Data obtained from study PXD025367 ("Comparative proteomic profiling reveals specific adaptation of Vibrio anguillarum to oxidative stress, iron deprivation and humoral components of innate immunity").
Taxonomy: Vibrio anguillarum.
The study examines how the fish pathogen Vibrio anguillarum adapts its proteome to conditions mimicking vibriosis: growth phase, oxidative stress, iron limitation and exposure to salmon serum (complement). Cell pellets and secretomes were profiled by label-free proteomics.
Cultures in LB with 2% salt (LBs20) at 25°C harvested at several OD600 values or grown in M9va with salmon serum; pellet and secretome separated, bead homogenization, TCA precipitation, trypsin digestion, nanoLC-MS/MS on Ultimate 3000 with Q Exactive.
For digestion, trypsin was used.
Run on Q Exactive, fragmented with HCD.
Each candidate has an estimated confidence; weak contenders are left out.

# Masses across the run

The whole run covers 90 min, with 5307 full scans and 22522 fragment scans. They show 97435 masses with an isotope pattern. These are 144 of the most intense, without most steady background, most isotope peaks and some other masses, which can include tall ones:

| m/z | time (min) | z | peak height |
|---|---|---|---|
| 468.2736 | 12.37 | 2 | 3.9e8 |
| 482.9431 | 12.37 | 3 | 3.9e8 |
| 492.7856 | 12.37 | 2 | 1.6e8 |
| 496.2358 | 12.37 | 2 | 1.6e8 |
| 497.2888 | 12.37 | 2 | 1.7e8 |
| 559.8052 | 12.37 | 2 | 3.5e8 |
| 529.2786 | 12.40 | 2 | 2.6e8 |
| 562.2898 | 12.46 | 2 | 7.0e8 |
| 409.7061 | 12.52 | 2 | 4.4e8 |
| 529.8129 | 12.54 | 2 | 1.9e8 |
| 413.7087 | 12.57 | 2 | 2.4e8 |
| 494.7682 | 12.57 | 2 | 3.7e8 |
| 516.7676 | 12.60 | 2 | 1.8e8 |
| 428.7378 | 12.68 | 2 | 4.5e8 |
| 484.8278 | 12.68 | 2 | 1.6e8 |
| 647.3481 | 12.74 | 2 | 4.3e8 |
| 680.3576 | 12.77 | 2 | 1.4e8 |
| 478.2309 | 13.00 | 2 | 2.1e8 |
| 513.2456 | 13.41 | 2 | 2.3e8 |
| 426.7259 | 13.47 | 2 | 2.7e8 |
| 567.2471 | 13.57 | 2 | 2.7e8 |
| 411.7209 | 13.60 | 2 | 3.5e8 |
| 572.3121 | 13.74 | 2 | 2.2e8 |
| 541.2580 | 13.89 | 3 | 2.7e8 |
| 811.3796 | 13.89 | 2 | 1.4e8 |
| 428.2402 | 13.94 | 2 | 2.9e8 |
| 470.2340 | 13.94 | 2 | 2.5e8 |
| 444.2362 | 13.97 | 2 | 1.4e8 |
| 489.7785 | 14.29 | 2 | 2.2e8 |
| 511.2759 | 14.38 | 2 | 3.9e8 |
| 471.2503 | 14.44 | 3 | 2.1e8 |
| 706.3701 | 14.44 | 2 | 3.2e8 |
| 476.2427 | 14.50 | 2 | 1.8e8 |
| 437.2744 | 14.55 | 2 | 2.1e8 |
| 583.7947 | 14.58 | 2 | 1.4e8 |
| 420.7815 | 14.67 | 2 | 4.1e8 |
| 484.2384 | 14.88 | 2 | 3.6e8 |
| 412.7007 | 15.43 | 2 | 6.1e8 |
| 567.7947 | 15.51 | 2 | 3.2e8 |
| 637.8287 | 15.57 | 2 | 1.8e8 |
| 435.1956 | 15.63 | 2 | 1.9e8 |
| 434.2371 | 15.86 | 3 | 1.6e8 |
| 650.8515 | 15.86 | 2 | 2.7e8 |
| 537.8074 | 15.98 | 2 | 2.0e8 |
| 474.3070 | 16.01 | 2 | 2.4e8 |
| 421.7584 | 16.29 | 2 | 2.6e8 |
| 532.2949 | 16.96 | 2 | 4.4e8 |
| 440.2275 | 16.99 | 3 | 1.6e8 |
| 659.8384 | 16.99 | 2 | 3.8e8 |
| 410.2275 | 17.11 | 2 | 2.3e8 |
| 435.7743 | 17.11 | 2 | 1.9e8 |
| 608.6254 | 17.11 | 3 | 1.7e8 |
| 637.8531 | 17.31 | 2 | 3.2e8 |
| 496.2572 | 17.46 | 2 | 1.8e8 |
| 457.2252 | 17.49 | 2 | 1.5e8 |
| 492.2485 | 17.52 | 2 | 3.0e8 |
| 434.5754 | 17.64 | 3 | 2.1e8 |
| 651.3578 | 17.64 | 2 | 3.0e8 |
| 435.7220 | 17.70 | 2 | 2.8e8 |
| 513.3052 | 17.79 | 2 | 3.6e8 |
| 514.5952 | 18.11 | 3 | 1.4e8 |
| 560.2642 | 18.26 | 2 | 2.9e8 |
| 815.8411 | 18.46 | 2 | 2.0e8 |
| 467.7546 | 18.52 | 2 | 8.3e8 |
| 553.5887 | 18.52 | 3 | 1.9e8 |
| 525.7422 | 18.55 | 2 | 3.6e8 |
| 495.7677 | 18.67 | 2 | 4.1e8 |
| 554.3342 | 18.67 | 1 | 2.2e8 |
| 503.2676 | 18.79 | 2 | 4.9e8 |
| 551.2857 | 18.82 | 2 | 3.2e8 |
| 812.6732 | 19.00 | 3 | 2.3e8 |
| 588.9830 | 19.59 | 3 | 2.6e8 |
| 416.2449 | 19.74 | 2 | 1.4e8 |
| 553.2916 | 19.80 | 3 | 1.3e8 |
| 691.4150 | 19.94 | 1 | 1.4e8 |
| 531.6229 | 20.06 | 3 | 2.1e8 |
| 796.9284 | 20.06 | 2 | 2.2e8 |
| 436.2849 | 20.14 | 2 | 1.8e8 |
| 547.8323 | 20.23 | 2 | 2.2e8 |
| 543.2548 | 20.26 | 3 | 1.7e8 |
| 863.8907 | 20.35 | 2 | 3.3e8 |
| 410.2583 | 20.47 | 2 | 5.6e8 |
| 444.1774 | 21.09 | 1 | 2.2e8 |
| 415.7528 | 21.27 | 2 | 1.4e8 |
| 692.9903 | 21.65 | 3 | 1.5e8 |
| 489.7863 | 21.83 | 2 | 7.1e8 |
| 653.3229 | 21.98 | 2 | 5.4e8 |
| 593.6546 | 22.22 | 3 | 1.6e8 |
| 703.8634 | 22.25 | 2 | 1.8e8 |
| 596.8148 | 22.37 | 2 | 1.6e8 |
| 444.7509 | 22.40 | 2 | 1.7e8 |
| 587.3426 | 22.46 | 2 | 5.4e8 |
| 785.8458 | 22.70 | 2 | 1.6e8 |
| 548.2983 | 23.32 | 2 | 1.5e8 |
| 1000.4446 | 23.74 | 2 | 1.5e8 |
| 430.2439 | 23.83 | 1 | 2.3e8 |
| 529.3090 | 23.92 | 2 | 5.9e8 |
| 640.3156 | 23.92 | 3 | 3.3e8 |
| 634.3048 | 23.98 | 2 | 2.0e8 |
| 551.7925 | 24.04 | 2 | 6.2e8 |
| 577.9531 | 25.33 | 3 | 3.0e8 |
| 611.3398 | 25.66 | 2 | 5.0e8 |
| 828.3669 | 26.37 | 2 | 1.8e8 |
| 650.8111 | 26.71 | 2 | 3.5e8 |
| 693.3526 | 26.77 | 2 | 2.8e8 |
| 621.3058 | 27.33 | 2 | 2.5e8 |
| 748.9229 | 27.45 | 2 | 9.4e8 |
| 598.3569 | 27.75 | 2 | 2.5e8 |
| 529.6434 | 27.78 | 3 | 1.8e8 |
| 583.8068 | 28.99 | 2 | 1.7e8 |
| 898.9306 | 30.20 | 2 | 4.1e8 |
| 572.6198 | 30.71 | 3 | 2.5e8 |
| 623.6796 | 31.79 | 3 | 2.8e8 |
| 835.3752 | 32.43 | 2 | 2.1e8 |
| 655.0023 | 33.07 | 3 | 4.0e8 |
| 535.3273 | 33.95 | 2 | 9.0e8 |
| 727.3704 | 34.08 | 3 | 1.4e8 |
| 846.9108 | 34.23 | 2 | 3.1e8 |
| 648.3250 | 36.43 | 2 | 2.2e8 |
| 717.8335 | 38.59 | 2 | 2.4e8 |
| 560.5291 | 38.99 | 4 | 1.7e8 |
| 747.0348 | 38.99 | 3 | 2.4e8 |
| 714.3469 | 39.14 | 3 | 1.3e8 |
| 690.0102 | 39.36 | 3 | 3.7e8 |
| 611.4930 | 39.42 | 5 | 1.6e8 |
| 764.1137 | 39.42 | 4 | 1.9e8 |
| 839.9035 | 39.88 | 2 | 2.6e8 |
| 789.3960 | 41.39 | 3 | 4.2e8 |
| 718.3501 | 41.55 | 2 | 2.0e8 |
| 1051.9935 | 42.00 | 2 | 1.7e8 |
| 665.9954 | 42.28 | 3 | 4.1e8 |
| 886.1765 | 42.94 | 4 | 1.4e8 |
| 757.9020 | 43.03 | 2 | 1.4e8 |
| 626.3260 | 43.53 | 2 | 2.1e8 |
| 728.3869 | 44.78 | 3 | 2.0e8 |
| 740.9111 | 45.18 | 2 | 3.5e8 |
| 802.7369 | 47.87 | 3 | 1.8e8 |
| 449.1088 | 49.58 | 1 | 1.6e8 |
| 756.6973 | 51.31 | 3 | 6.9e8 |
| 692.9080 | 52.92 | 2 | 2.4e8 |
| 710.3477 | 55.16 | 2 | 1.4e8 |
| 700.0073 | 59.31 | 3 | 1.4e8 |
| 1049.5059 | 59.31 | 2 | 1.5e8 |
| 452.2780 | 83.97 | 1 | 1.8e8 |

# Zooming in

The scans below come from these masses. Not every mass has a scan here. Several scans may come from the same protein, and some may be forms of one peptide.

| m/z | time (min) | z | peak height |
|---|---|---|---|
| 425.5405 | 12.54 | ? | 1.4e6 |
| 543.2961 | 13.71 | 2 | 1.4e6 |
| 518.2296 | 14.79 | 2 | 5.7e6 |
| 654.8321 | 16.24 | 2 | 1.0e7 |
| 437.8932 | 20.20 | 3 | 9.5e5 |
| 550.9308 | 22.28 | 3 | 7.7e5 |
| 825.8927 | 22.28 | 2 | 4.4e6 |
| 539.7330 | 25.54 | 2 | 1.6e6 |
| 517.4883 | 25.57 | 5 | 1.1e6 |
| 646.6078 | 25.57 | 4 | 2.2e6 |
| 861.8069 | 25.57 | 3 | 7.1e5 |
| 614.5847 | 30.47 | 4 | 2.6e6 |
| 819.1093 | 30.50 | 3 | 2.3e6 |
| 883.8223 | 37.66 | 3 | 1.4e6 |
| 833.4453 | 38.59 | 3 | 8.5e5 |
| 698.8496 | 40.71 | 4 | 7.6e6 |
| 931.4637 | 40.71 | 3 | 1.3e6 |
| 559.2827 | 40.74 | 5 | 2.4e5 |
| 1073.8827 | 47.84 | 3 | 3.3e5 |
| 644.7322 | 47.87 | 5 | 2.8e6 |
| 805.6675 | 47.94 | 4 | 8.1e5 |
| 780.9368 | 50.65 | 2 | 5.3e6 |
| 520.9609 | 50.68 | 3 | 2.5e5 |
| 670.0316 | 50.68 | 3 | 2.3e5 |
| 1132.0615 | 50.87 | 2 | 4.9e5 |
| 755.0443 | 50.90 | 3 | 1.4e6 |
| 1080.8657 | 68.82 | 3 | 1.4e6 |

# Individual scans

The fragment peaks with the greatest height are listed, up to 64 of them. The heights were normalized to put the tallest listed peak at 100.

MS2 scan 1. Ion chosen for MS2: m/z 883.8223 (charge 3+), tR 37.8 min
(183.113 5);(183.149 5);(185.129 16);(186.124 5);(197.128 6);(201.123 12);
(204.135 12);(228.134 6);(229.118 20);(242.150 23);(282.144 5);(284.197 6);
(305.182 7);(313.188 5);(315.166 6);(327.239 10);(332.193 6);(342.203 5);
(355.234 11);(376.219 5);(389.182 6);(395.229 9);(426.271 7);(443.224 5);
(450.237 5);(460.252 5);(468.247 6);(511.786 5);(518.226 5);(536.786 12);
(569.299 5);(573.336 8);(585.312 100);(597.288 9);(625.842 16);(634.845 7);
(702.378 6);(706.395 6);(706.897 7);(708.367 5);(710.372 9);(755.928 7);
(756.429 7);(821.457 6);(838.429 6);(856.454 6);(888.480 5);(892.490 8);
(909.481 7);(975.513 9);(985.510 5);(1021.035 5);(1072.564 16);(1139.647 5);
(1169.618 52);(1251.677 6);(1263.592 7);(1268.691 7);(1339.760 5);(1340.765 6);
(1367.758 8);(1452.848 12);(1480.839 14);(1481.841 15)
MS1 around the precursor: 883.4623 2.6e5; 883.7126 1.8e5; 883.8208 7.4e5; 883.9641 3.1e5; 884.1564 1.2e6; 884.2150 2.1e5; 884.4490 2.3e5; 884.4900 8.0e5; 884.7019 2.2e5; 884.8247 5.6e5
Peaks accounted for: -
Likeliest peptide: unknown

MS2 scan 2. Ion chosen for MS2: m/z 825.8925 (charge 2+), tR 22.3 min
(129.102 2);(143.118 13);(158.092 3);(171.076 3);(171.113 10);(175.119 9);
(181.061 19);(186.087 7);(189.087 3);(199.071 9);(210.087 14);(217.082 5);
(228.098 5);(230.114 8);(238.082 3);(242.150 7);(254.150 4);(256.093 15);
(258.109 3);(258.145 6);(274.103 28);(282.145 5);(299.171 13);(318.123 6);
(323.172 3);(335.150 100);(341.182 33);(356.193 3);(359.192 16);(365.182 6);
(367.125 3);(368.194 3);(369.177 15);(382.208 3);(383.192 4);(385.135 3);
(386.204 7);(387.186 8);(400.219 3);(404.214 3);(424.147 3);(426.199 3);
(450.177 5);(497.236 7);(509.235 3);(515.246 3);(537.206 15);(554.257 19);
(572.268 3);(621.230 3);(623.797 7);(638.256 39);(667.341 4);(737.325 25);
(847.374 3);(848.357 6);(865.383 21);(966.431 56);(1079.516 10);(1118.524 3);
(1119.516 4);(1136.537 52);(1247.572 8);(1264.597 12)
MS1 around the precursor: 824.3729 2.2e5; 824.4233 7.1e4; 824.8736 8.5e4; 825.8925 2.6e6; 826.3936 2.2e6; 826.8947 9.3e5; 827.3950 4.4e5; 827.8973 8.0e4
Peaks accounted for: internal GL-28 at 143.118 | y1-17 at 158.092 | internal GL at 171.113 | y1 at 175.119 | internal QG at 186.087 | a2 at 189.087 | b2-18 at 199.071 | b2 at 217.082 | internal TQ at 230.114 | internal LQ at 242.150 | b3-18 at 256.093 | internal SGL at 258.145 | b3 at 274.103 | internal GLQ at 299.171 | y2-17 at 318.123 | y2 at 335.150 | internal GLQG at 356.193 | a4 at 359.192 | b4-18 at 369.177 | internal SGLQ at 386.204 | b4 at 387.186 | internal QGLT at 400.219 | y3 at 450.177 | b5-18 at 497.236 | b5 at 515.246 | y4 at 537.206 | b6-18 at 554.257 | b6 at 572.268 | y5-17 at 621.230 | y11-18(2+) at 623.797 | y5 at 638.256 | b7-18 at 667.341 | y6 at 737.325 | y7-18 at 847.374 | y7-17 at 848.357 | y7 at 865.383 | y8 at 966.431 | y9 at 1079.516 | y10-18 at 1118.524 | y10-17 at 1119.516 | y10 at 1136.537 | y11-17 at 1247.572 | y11 at 1264.597
Likeliest peptide: ESGLQGLTQVTSDC[+57.0215]R
Assignment confidence: 99%

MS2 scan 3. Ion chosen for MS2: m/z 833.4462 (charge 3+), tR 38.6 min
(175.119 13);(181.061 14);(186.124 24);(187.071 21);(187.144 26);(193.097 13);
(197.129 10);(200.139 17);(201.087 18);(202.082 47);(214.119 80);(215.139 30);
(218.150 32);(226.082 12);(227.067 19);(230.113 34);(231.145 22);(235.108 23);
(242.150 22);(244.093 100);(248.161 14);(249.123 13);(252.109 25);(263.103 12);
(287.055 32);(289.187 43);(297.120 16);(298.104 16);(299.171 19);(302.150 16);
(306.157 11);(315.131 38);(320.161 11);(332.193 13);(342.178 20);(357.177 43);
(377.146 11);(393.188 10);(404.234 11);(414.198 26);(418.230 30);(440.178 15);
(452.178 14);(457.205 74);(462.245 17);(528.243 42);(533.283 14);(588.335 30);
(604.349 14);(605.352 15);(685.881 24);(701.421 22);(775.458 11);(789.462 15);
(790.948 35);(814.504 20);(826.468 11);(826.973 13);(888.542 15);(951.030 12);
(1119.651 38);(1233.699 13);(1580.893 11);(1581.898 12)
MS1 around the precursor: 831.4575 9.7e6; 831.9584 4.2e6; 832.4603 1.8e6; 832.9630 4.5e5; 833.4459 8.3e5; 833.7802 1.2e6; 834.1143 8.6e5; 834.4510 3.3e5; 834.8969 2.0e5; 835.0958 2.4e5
Peaks accounted for: a2 at 186.124 | y2-18 at 200.139 | b2 at 214.119 | y2 at 218.150 | y3 at 289.187 | internal ATF-18 at 302.150 | internal PAH at 306.157 | internal QDA at 315.131 | internal ATF at 320.161 | b3 at 342.178 | internal IQD at 357.177 | y4 at 418.230 | b4-17 at 440.178 | b4 at 457.205 | internal PLHN at 462.245 | b5 at 528.243 | y6 at 588.335 | y13(2+) at 685.881 | y7 at 701.421 | y15(2+) at 790.948 | y8 at 814.504 | y16(2+) at 826.468 | y16(2+)+i at 826.973 | y11 at 1119.651 | y12 at 1233.699 | y15 at 1580.893 | y15+i at 1581.898
Likeliest peptide: [+43.0058]-GIQDAATFAPLHNPAHIIGIEAAK
Assignment confidence: 90%

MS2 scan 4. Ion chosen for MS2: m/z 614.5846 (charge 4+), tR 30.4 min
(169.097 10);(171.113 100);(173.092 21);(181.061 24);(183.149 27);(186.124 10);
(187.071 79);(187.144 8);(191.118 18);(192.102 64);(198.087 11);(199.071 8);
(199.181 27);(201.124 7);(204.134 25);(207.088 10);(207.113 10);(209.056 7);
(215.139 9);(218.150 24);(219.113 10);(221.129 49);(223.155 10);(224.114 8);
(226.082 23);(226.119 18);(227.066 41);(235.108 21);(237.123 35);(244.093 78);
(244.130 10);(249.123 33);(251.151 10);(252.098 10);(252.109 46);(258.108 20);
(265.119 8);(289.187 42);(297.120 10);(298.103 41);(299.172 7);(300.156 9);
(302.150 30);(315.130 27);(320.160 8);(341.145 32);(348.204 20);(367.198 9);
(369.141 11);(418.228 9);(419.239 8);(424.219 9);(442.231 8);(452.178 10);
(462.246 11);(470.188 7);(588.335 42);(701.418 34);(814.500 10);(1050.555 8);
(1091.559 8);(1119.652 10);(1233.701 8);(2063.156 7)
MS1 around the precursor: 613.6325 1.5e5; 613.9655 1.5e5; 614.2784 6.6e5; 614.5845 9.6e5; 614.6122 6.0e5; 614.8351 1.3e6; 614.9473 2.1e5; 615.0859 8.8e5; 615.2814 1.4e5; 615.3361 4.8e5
Against scan 3, the neutral mass is about 43.01 Da lighter. The peaks in common include that scan's y2, y3, y4, y6, y7, y8, y11 and y12. Moved by the same mass: that scan's b2 to 171.113, b3 to 299.172.
Peaks accounted for: b2 at 171.113 | y2-17 at 201.124 | y2 at 218.150 | internal AAT-18 at 226.119 | internal AAT at 244.130 | internal DAA at 258.108 | y3 at 289.187 | b3 at 299.172 | internal GIE at 300.156 | internal ATF-18 at 302.150 | internal QDA at 315.130 | internal ATF at 320.160 | internal PLH at 348.204 | y4 at 418.228 | internal APLH at 419.239 | internal PLHN at 462.246 | y6 at 588.335 | y7 at 701.418 | y8 at 814.500 | y11 at 1119.652 | y12 at 1233.701
Likeliest peptide: GIQDAATFAPLHNPAHIIGIEAAK
Assignment confidence: 90%

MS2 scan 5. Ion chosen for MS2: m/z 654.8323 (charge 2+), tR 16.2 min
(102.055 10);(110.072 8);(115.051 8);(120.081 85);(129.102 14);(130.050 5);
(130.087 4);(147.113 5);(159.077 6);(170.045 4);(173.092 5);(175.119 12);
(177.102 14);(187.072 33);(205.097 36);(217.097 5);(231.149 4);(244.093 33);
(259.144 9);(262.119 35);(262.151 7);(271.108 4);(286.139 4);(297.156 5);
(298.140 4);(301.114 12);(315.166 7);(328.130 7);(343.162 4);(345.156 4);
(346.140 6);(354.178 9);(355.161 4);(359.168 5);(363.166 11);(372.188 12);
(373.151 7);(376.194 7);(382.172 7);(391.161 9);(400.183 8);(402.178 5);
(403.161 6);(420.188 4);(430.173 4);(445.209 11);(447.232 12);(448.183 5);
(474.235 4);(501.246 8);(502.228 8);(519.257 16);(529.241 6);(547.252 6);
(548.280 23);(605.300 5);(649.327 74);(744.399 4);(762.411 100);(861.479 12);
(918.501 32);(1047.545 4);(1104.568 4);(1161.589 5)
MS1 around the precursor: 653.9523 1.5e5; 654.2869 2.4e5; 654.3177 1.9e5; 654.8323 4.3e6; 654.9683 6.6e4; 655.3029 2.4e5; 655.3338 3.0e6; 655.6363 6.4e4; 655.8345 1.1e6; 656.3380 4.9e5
Peaks accounted for: E immonium at 102.055 | internal GG at 115.051 | F immonium at 120.081 | internal GE-28 at 159.077 | internal TA at 173.092 | y1 at 175.119 | a2 at 177.102 | internal GE at 187.072 | b2 at 205.097 | internal GGE at 244.093 | b3 at 262.119 | y2 at 262.151 | internal EGV at 286.139 | internal GGEG at 301.114 | internal GEGV at 343.162 | y3-17 at 359.168 | a4 at 363.166 | b4-18 at 373.151 | y3 at 376.194 | b4 at 391.161 | a5 at 420.188 | b5-18 at 430.173 | y4 at 447.232 | b5 at 448.183 | a6 at 519.257 | b6-18 at 529.241 | b6 at 547.252 | y5 at 548.280 | y6 at 649.327 | y7-18 at 744.399 | y7 at 762.411 | y8 at 861.479 | y9 at 918.501 | y10 at 1047.545 | y11 at 1104.568 | y12 at 1161.589
Likeliest peptide: FGGEGVITTANSR
Assignment confidence: 99%

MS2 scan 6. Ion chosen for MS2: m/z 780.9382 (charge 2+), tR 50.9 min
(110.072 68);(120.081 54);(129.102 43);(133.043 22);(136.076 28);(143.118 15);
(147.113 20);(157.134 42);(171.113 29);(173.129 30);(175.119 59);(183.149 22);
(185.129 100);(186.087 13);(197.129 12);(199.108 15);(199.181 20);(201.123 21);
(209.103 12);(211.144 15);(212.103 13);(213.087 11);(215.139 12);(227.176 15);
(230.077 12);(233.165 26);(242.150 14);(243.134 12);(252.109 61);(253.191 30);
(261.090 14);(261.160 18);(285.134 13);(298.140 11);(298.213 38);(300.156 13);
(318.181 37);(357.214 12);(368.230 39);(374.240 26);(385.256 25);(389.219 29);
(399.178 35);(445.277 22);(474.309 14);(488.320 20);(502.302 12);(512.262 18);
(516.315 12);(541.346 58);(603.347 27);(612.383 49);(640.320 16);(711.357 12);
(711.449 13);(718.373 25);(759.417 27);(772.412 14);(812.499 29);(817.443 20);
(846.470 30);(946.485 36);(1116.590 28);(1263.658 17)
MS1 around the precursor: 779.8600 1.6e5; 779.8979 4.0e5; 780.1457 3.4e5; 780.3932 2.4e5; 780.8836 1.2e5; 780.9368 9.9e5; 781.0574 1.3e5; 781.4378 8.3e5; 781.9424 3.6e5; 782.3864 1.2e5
Peaks accounted for: F immonium at 120.081 | y1-18 at 129.102 | y1 at 147.113 | a2 at 157.134 | b2 at 185.129 | b3 at 298.213 | internal GIE at 300.156 | internal IFG at 318.181 | y3-17 at 357.214 | y3 at 374.240 | internal AIFG at 389.219 | b4 at 445.277 | a5 at 474.309 | b5 at 502.302 | y5 at 516.315 | y6 at 603.347 | y7 at 718.373 | y8 at 817.443 | y9 at 946.485 | b11 at 1116.590 | y12 at 1263.658
Likeliest peptide: LAIFGIEVDSAANLK
Assignment confidence: 99%

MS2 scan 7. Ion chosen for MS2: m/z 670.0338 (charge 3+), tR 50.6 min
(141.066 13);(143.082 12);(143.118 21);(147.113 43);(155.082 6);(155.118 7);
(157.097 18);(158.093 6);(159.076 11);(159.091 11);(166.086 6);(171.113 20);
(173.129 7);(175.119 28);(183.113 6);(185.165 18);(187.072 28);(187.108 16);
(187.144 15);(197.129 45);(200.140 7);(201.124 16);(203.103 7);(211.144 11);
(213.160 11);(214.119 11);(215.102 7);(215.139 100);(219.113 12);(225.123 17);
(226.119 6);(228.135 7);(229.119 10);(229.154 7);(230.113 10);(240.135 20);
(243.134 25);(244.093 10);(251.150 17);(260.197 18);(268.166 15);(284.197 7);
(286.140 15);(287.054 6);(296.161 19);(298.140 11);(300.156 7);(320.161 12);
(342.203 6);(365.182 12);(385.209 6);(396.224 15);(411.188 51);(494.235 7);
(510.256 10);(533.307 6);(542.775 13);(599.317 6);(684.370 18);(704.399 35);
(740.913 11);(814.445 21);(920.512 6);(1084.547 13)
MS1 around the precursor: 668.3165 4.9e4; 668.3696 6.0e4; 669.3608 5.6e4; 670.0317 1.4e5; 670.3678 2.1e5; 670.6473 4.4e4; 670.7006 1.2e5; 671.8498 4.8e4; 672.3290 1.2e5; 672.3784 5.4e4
Peaks accounted for: y1 at 147.113 | a2 at 215.139 | b2-18 at 225.123 | b2 at 243.134 | y2 at 260.197 | internal IGI at 284.197 | internal ADV at 286.140 | b3-18 at 296.161 | internal PEA at 298.140 | internal LAD at 300.156 | internal DVIG at 385.209 | b4-18 at 411.188 | internal LHQD at 494.235 | b5-18 at 510.256 | y9(2+) at 542.775 | y10(2+) at 599.317 | y12(2+) at 684.370 | y6 at 704.399 | y13(2+) at 740.913 | y9 at 1084.547
Likeliest peptide: ELADVIGILHQDPEAFLK
Assignment confidence: 90%

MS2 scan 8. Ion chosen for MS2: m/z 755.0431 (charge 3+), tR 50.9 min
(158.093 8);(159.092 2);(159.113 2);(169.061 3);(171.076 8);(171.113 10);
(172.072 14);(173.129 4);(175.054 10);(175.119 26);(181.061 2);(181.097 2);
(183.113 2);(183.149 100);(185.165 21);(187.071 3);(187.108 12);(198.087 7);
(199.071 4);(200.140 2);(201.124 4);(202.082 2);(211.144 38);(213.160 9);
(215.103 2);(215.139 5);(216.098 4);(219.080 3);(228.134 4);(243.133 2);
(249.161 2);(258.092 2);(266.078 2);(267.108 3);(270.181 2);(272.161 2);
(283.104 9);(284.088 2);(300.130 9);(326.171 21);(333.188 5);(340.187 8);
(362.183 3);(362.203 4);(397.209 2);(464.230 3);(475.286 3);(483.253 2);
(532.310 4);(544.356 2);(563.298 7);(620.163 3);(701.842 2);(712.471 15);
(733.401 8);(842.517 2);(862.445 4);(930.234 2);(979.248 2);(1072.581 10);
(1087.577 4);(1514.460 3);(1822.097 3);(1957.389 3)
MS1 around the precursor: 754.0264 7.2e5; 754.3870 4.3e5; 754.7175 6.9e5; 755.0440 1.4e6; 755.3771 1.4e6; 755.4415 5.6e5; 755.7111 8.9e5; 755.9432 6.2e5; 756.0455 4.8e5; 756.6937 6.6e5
Peaks accounted for: y1-17 at 158.093 | b2 at 172.072 | y1 at 175.119 | internal GLV at 270.181 | internal GLT at 272.161 | b3-17 at 283.104 | b3 at 300.130 | y3 at 333.188 | internal PLE at 340.187 | internal PLEG at 397.209 | y4 at 464.230 | y5 at 563.298 | y7 at 733.401 | y8 at 862.445 | y10 at 1072.581
Likeliest peptide: NGQSVDTSMGLTPLEGLVMGTR
Assignment confidence: 90%

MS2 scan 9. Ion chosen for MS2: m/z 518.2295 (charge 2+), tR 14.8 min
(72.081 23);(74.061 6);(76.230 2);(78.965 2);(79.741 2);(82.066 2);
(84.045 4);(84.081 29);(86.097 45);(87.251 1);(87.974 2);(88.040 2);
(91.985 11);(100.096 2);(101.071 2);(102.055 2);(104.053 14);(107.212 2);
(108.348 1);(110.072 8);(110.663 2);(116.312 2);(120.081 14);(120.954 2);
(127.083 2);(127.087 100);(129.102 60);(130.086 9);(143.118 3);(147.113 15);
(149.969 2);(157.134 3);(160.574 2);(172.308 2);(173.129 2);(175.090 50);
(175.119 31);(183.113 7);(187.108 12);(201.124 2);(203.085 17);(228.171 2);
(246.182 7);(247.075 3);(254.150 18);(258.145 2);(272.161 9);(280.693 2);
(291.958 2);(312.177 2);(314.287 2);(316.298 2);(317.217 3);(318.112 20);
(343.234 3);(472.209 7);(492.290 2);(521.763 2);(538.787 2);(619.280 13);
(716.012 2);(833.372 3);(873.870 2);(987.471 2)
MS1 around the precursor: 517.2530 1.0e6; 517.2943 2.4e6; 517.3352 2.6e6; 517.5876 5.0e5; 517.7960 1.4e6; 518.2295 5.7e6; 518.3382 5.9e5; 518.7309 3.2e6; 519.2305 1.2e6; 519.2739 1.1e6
Peaks accounted for: V immonium at 72.081 | D immonium at 88.040 | M immonium at 104.053 | H immonium at 110.072 | F immonium at 120.081 | a2 at 175.090 | y1 at 175.119 | b2 at 203.085 | y2 at 312.177 | b3 at 318.112 | y3 at 472.209 | y4 at 619.280 | y6 at 833.372
Likeliest peptide: AMDVFC[+57.0215]HR
Assignment confidence: 99%

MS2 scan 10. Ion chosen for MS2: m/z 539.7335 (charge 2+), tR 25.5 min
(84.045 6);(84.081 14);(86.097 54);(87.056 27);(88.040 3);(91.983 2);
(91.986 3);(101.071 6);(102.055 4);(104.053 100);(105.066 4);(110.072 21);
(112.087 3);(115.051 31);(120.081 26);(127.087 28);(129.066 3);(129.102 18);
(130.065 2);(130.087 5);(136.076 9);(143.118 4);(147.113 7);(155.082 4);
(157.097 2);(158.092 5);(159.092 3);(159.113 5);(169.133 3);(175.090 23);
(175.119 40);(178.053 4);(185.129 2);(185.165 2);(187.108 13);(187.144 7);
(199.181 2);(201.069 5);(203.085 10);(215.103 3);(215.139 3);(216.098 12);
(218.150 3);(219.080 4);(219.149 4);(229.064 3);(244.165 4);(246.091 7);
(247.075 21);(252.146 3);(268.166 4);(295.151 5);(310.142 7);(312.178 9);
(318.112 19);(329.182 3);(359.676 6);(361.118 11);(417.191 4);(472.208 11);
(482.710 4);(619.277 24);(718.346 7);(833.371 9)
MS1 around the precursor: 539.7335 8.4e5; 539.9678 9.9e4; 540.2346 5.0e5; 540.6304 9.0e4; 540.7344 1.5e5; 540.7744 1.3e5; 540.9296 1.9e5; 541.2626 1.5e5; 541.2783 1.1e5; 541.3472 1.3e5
Compared with scan 9, the neutral mass is about 43.01 Da heavier. Shared peaks include scan 9's y1, y2, y3, y4 and y6. Shifted by that mass: scan 9's b2 to 246.091, b3 to 361.118.
Peaks accounted for: a1 at 87.056 | D immonium at 88.040 | M immonium at 104.053 | H immonium at 110.072 | R-17 immonium at 112.087 | b1 at 115.051 | F immonium at 120.081 | y1-17 at 158.092 | y1 at 175.119 | internal DV-28 at 187.108 | internal DV at 215.103 | internal MD-28 at 219.080 | b2 at 246.091 | internal MD at 247.075 | y2-17 at 295.151 | y4(2+) at 310.142 | y2 at 312.178 | y5(2+) at 359.676 | b3 at 361.118 | y6(2+) at 417.191 | y3 at 472.208 | y7(2+) at 482.710 | y4 at 619.277 | y5 at 718.346 | y6 at 833.371
Likeliest peptide: [+43.0058]-AMDVFC[+57.0215]HR
Assignment confidence: 85%
Alternatives: other [15%]

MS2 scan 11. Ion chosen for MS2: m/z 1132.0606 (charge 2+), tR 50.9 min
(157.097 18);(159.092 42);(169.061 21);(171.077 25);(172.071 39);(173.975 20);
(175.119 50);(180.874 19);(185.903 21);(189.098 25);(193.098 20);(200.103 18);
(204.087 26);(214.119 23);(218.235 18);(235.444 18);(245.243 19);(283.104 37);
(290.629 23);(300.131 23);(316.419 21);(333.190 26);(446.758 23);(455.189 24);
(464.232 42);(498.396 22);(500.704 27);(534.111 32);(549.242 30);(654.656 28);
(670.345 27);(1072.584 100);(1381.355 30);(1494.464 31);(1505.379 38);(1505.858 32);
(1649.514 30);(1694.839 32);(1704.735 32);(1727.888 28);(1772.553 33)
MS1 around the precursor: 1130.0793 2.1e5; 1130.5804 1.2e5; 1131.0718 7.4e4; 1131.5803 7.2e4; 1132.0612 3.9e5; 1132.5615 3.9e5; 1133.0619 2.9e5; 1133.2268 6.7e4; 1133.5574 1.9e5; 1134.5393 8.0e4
Same neutral mass as scan 8, in a different charge state and at about the same time. Recurring here: that scan's b2, b3, y1, y3, y4 and y10.
Peaks accounted for: b2 at 172.071 | y1 at 175.119 | b3-17 at 283.104 | b3 at 300.131 | y3 at 333.190 | y4 at 464.232 | y10 at 1072.584
Likeliest peptide: NGQSVDTSMGLTPLEGLVMGTR
Assignment confidence: 90%

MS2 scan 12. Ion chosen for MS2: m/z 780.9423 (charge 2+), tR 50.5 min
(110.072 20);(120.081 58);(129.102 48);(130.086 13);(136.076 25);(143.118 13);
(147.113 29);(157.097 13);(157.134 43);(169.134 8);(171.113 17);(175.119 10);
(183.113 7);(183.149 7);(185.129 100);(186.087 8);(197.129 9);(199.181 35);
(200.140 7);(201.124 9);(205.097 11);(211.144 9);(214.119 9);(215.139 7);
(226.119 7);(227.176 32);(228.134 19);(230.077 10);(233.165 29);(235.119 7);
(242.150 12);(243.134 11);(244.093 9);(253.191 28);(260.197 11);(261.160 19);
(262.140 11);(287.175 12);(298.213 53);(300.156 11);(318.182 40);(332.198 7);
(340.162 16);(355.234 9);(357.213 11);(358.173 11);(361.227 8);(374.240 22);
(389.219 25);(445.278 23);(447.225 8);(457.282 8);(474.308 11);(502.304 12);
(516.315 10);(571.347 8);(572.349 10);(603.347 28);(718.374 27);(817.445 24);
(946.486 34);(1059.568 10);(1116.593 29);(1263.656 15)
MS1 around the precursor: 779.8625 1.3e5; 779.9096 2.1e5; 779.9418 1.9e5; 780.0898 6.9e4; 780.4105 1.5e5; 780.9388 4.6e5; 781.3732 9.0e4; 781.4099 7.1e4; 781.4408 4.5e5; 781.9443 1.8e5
The same precursor as scan 6 and at about the same time. Shared peaks include scan 6's y1, y3, y5, y6, y7, y8, y9 and y12.
Peaks accounted for: F immonium at 120.081 | y1-18 at 129.102 | y1-17 at 130.086 | internal GI-28 at 143.118 | y1 at 147.113 | a2 at 157.134 | internal GI at 171.113 | b2 at 185.129 | internal AN at 186.087 | internal NL-28 at 200.140 | internal FG at 205.097 | internal IE-28 at 215.139 | internal NL at 228.134 | internal IF-28 at 233.165 | internal IE at 243.134 | y2 at 260.197 | internal IF at 261.160 | b3 at 298.213 | internal GIE at 300.156 | internal IFG at 318.182 | internal AIF at 332.198 | y3-17 at 357.213 | y3 at 374.240 | internal AIFG at 389.219 | b4 at 445.278 | internal FGIE at 447.225 | a5 at 474.308 | b5 at 502.304 | y5 at 516.315 | y6 at 603.347 | y7 at 718.374 | y8 at 817.445 | y9 at 946.486 | y10 at 1059.568 | b11 at 1116.593 | y12 at 1263.656
Likeliest peptide: LAIFGIEVDSAANLK
Assignment confidence: 90%

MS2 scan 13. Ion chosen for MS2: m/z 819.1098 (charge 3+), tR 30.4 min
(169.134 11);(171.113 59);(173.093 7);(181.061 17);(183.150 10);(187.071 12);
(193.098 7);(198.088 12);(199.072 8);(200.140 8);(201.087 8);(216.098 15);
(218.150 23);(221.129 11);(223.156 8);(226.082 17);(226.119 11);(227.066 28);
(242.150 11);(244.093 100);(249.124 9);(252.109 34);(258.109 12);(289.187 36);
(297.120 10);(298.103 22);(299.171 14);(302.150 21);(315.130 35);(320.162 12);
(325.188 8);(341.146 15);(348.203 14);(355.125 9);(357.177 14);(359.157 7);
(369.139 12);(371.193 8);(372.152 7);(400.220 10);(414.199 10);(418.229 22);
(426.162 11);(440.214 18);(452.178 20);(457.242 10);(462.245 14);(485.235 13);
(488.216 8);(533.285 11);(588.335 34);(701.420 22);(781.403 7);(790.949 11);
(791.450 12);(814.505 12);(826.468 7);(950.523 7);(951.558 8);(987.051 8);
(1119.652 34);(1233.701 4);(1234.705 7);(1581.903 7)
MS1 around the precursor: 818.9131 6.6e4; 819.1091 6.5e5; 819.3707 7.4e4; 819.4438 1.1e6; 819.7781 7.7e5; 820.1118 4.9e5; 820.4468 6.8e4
The same neutral mass as scan 4, in a different charge state and at about the same time. Shared peaks include that scan's y2, y3, y4, y6, y7, y8, y11 and y12.
Peaks accounted for: b2 at 171.113 | y2-18 at 200.140 | y2 at 218.150 | internal DAA at 258.109 | y3 at 289.187 | b3 at 299.171 | internal ATF-18 at 302.150 | internal QDA at 315.130 | internal ATF at 320.162 | internal PLH at 348.203 | internal IQD at 357.177 | internal DAAT at 359.157 | internal GIEA at 371.193 | y4-18 at 400.220 | b4 at 414.199 | y4 at 418.229 | a5 at 457.242 | internal PLHN at 462.245 | b5 at 485.235 | y6 at 588.335 | y7 at 701.420 | y15(2+) at 790.949 | y15(2+)+i at 791.450 | y8 at 814.505 | y16(2+) at 826.468 | y18(2+) at 950.523 | y9 at 951.558 | y11 at 1119.652 | y12 at 1233.701
Likeliest peptide: GIQDAATFAPLHNPAHIIGIEAAK
Assignment confidence: 99%

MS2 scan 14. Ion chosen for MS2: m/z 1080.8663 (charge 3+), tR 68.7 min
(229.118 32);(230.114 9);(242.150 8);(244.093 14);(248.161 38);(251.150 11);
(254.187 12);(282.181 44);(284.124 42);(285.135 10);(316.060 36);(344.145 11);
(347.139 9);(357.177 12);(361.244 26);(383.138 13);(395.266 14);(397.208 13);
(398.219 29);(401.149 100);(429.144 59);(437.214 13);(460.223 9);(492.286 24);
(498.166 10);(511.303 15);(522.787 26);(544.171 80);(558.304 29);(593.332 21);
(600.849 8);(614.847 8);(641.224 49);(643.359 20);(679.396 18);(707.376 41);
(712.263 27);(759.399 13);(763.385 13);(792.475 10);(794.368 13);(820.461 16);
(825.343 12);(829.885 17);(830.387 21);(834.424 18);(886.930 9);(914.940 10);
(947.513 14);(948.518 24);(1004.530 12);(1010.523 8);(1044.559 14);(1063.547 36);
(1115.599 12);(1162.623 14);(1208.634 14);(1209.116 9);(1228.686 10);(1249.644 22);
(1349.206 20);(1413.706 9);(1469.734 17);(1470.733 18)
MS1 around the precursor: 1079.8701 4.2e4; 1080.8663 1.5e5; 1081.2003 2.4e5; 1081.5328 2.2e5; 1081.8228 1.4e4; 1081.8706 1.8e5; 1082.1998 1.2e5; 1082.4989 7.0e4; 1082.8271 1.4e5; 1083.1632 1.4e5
Peaks accounted for: internal DI at 229.118 | internal QI at 242.150 | internal DQ at 244.093 | y2 at 248.161 | internal HL at 251.150 | internal PAI at 282.181 | internal DPA at 284.124 | internal FH at 285.135 | b3 at 316.060 | internal DID at 344.145 | internal NTM at 347.139 | internal DQI at 357.177 | y3 at 361.244 | internal PAII at 395.266 | internal IDPA at 397.208 | internal IFH at 398.219 | a4 at 401.149 | b4 at 429.144 | internal LHDA at 437.214 | internal INTM at 460.223 | y4 at 492.286 | internal IIFH at 511.303 | b5 at 544.171 | y5 at 593.332 | b6 at 641.224 | internal PAIIFH at 679.396 | y6 at 707.376 | b7 at 712.263 | b14(2+) at 794.368 | y7 at 820.461 | b8 at 825.343 | b15(2+) at 829.885 | b15(2+)+i at 830.387 | b17(2+) at 914.940 | y8 at 948.518 | y9 at 1063.547 | y10 at 1162.623 | y11 at 1249.644 | y24(2+) at 1349.206 | y13 at 1469.734 | y13+i at 1470.733
Likeliest peptide: C[+39.9949]GDIDPAIIFHLHDALGYSVDQINTMLTK
Assignment confidence: 70%
Alternatives: other [30%]

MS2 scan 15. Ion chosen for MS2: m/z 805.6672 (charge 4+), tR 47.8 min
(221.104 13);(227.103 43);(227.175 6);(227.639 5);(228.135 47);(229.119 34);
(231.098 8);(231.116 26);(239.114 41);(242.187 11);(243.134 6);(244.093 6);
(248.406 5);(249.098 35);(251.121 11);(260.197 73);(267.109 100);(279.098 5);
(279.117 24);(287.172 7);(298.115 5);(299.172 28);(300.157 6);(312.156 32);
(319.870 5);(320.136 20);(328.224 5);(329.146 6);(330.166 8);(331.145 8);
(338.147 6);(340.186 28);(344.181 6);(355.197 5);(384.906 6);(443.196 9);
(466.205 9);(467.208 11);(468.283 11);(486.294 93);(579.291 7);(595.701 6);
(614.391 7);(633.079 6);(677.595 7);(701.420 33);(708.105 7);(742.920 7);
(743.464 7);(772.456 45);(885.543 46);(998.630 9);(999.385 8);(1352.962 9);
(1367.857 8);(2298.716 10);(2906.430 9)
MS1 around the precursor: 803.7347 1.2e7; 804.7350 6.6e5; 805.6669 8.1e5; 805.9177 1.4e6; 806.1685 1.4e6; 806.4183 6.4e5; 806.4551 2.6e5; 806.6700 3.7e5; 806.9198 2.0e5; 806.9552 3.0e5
Peaks accounted for: internal PE at 227.103 | internal IL at 227.175 | internal VE at 229.119 | internal ET at 231.098 | internal MV at 231.116 | a2 at 239.114 | y2-18 at 242.187 | internal EL at 243.134 | internal GEG at 244.093 | b2-18 at 249.098 | internal FM-28 at 251.121 | y2 at 260.197 | b2 at 267.109 | internal FM at 279.117 | internal ASK at 287.172 | internal QLG at 299.172 | internal LGE at 300.157 | internal VET-18 at 312.156 | b3-18 at 320.136 | internal TIL at 328.224 | internal EAQ at 329.146 | internal VET at 330.166 | b3 at 338.147 | internal PEL at 340.186 | internal ETI at 344.181 | internal KPE at 355.197 | b4 at 466.205 | y4-18 at 468.283 | y4 at 486.294 | b5 at 579.291 | y5 at 614.391 | y6 at 701.420 | y7 at 772.456 | y8 at 885.543 | y9 at 998.630
Likeliest peptide: HEAQLGEGAAHEEALAFMVETILASKPELK
Assignment confidence: 90%

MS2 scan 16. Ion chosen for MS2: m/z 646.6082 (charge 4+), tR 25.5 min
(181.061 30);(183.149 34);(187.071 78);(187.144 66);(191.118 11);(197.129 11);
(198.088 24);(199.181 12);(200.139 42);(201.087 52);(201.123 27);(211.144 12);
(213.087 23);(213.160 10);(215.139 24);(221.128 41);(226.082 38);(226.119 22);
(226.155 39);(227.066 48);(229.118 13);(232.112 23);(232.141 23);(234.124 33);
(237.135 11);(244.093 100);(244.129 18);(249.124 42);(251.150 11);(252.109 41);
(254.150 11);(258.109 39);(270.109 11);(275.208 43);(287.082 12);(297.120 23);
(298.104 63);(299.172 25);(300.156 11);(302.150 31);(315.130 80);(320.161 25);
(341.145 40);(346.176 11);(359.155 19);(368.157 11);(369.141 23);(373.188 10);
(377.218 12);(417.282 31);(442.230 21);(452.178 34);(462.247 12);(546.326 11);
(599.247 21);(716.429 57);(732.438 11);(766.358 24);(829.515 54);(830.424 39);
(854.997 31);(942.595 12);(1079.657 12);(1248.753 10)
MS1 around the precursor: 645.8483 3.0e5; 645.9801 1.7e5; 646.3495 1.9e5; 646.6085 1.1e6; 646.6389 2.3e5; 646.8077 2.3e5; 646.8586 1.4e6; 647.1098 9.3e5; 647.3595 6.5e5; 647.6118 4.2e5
Against scan 4, this peptide measures about 128.09 Da heavier. Recurring here: scan 4's b3. Moved by the same mass: that scan's y3 to 417.282 (y4 here), y4 to 546.326 (y5 here), y6 to 716.429 (y7 here), y7 to 829.515 (y8 here), y8 to 942.595 (y9 here).
Peaks accounted for: y2 at 275.208 | b3 at 299.172 | y4 at 417.282 | y5 at 546.326 | y7 at 716.429 | y8 at 829.515 | y16(2+) at 854.997 | y9 at 942.595 | y10 at 1079.657
Likeliest peptide: GIQDAATFAPLHNPAHIIGIEAAKK
Assignment confidence: 90%

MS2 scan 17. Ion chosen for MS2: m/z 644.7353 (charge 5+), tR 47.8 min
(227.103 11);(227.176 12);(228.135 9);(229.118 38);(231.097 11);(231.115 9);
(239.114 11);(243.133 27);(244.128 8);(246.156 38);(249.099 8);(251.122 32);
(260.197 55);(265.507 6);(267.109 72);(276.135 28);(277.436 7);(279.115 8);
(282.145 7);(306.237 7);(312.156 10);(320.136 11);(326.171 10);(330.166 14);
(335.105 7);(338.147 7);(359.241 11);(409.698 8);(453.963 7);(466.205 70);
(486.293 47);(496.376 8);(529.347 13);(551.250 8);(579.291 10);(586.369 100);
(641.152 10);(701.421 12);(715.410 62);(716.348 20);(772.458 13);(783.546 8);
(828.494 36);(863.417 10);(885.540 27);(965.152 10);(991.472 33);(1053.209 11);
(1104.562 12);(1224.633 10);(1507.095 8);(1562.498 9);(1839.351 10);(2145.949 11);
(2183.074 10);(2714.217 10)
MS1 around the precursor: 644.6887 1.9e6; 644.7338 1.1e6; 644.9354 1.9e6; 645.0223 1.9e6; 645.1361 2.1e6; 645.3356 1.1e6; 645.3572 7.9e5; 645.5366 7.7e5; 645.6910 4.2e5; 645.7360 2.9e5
Same neutral mass as scan 15, at another charge and at about the same time. Recurring here: that scan's b3, b4, b5, y2, y4, y6, y7 and y8.
Peaks accounted for: a2 at 239.114 | b2-18 at 249.099 | y2 at 260.197 | b2 at 267.109 | internal VET-18 at 312.156 | b3-18 at 320.136 | internal VET at 330.166 | b3 at 338.147 | b4 at 466.205 | y4 at 486.293 | b5 at 579.291 | y6 at 701.421 | y7 at 772.458 | y8 at 885.540
Likeliest peptide: HEAQLGEGAAHEEALAFMVETILASKPELK
Assignment confidence: 90%

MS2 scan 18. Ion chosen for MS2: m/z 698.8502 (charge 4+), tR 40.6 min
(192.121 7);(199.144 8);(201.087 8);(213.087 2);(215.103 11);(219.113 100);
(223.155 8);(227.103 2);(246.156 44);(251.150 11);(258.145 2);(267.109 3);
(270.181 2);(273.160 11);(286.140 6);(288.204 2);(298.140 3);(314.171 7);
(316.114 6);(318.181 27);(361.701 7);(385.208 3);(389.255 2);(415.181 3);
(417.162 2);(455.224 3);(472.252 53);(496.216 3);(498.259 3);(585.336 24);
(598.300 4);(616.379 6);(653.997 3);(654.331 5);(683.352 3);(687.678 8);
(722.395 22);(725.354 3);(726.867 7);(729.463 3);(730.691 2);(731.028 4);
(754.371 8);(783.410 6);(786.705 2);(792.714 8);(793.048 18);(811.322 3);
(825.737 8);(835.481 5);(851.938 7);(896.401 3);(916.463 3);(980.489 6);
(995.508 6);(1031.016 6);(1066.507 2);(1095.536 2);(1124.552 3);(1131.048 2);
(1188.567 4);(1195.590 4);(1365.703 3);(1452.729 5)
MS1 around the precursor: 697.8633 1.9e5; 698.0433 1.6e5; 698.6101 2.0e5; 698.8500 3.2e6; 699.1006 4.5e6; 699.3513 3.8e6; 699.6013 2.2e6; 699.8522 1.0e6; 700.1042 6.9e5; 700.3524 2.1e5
Peaks accounted for: internal VV at 199.144 | internal AE at 201.087 | internal VD at 215.103 | b2 at 219.113 | internal HL-28 at 223.155 | internal PE at 227.103 | y2 at 246.156 | internal HL at 251.150 | internal LSG at 258.145 | internal EH at 267.109 | internal AVV at 270.181 | internal VDA at 286.140 | internal PEA at 298.140 | internal VVD at 314.171 | internal DAE at 316.114 | b3 at 318.181 | y6(2+) at 361.701 | internal AVVD at 385.208 | internal VDAE at 415.181 | internal DAET at 417.162 | y4-17 at 455.224 | y4 at 472.252 | y8(2+) at 498.259 | y5 at 585.336 | y10(2+) at 598.300 | y18(3+) at 653.997 | y18(3+)+i at 654.331 | y12(2+) at 683.352 | y19(3+) at 687.678 | y6 at 722.395 | y13(2+) at 726.867 | y20(3+) at 730.691 | y20(3+)+i at 731.028 | y21(3+) at 754.371 | y14(2+) at 783.410 | y22(3+) at 792.714 | y22(3+)+i at 793.048 | y23(3+) at 825.737 | y7 at 835.481 | y15(2+) at 851.938 | y16(2+) at 916.463 | y18(2+) at 980.489 | y8 at 995.508 | y19(2+) at 1031.016 | y20(2+) at 1095.536 | y9 at 1124.552 | y21(2+) at 1131.048 | y22(2+) at 1188.567 | y10 at 1195.590 | y12 at 1365.703 | y13 at 1452.729
Likeliest peptide: FAVVDAETGAEHLSGLAEC[+57.0215]LHLPEAR
Assignment confidence: 99%

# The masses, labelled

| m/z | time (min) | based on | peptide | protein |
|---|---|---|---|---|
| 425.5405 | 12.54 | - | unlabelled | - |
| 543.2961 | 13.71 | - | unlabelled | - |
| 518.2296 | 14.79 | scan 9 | AMDVFC[+57.0215]HR | ackA |
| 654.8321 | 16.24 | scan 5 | FGGEGVITTANSR | ackA |
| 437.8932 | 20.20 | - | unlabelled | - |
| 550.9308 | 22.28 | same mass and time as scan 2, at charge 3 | ESGLQGLTQVTSDC[+57.0215]R | ackA |
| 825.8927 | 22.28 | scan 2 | ESGLQGLTQVTSDC[+57.0215]R | ackA |
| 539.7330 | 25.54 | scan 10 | [+43.0058]-AMDVFC[+57.0215]HR | ackA |
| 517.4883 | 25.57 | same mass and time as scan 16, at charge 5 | GIQDAATFAPLHNPAHIIGIEAAKK | ackA |
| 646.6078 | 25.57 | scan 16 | GIQDAATFAPLHNPAHIIGIEAAKK | ackA |
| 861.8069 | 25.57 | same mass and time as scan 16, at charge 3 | GIQDAATFAPLHNPAHIIGIEAAKK | ackA |
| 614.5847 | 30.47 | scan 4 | GIQDAATFAPLHNPAHIIGIEAAK | ackA |
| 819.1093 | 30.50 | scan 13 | GIQDAATFAPLHNPAHIIGIEAAK | ackA |
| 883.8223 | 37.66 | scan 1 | unlabelled | - |
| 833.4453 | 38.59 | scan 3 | [+43.0058]-GIQDAATFAPLHNPAHIIGIEAAK | ackA |
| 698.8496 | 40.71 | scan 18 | FAVVDAETGAEHLSGLAEC[+57.0215]LHLPEAR | ackA |
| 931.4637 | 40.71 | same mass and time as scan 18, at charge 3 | FAVVDAETGAEHLSGLAEC[+57.0215]LHLPEAR | ackA |
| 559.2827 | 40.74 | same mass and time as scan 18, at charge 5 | FAVVDAETGAEHLSGLAEC[+57.0215]LHLPEAR | ackA |
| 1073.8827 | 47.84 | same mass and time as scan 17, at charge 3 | HEAQLGEGAAHEEALAFMVETILASKPELK | ackA |
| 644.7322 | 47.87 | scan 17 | HEAQLGEGAAHEEALAFMVETILASKPELK | ackA |
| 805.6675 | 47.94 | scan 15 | HEAQLGEGAAHEEALAFMVETILASKPELK | ackA |
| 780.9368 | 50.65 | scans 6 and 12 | LAIFGIEVDSAANLK | ackA |
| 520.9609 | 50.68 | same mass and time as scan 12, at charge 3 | LAIFGIEVDSAANLK | ackA |
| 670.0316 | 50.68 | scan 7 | ELADVIGILHQDPEAFLK | cysS |
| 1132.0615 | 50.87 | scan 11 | NGQSVDTSMGLTPLEGLVMGTR | ackA |
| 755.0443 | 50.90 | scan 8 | NGQSVDTSMGLTPLEGLVMGTR | ackA |
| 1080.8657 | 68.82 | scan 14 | C[+39.9949]GDIDPAIIFHLHDALGYSVDQINTMLTK (uncertain) | ackA, if the peptide is right |

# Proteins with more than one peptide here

- Scans 2, 3, 4, 5, 6, 8, 9, 10, 11, 12, 13, 15, 16, 17 and 18: 9 peptides of Acetate kinase (ackA, A0A191W4S3). These scans cover residues 17-42, 51-80, 110-134, 218-239, 269-283, 298-305, 345-359 and 362-374 of its 398 residues. Scan 14 may belong here too.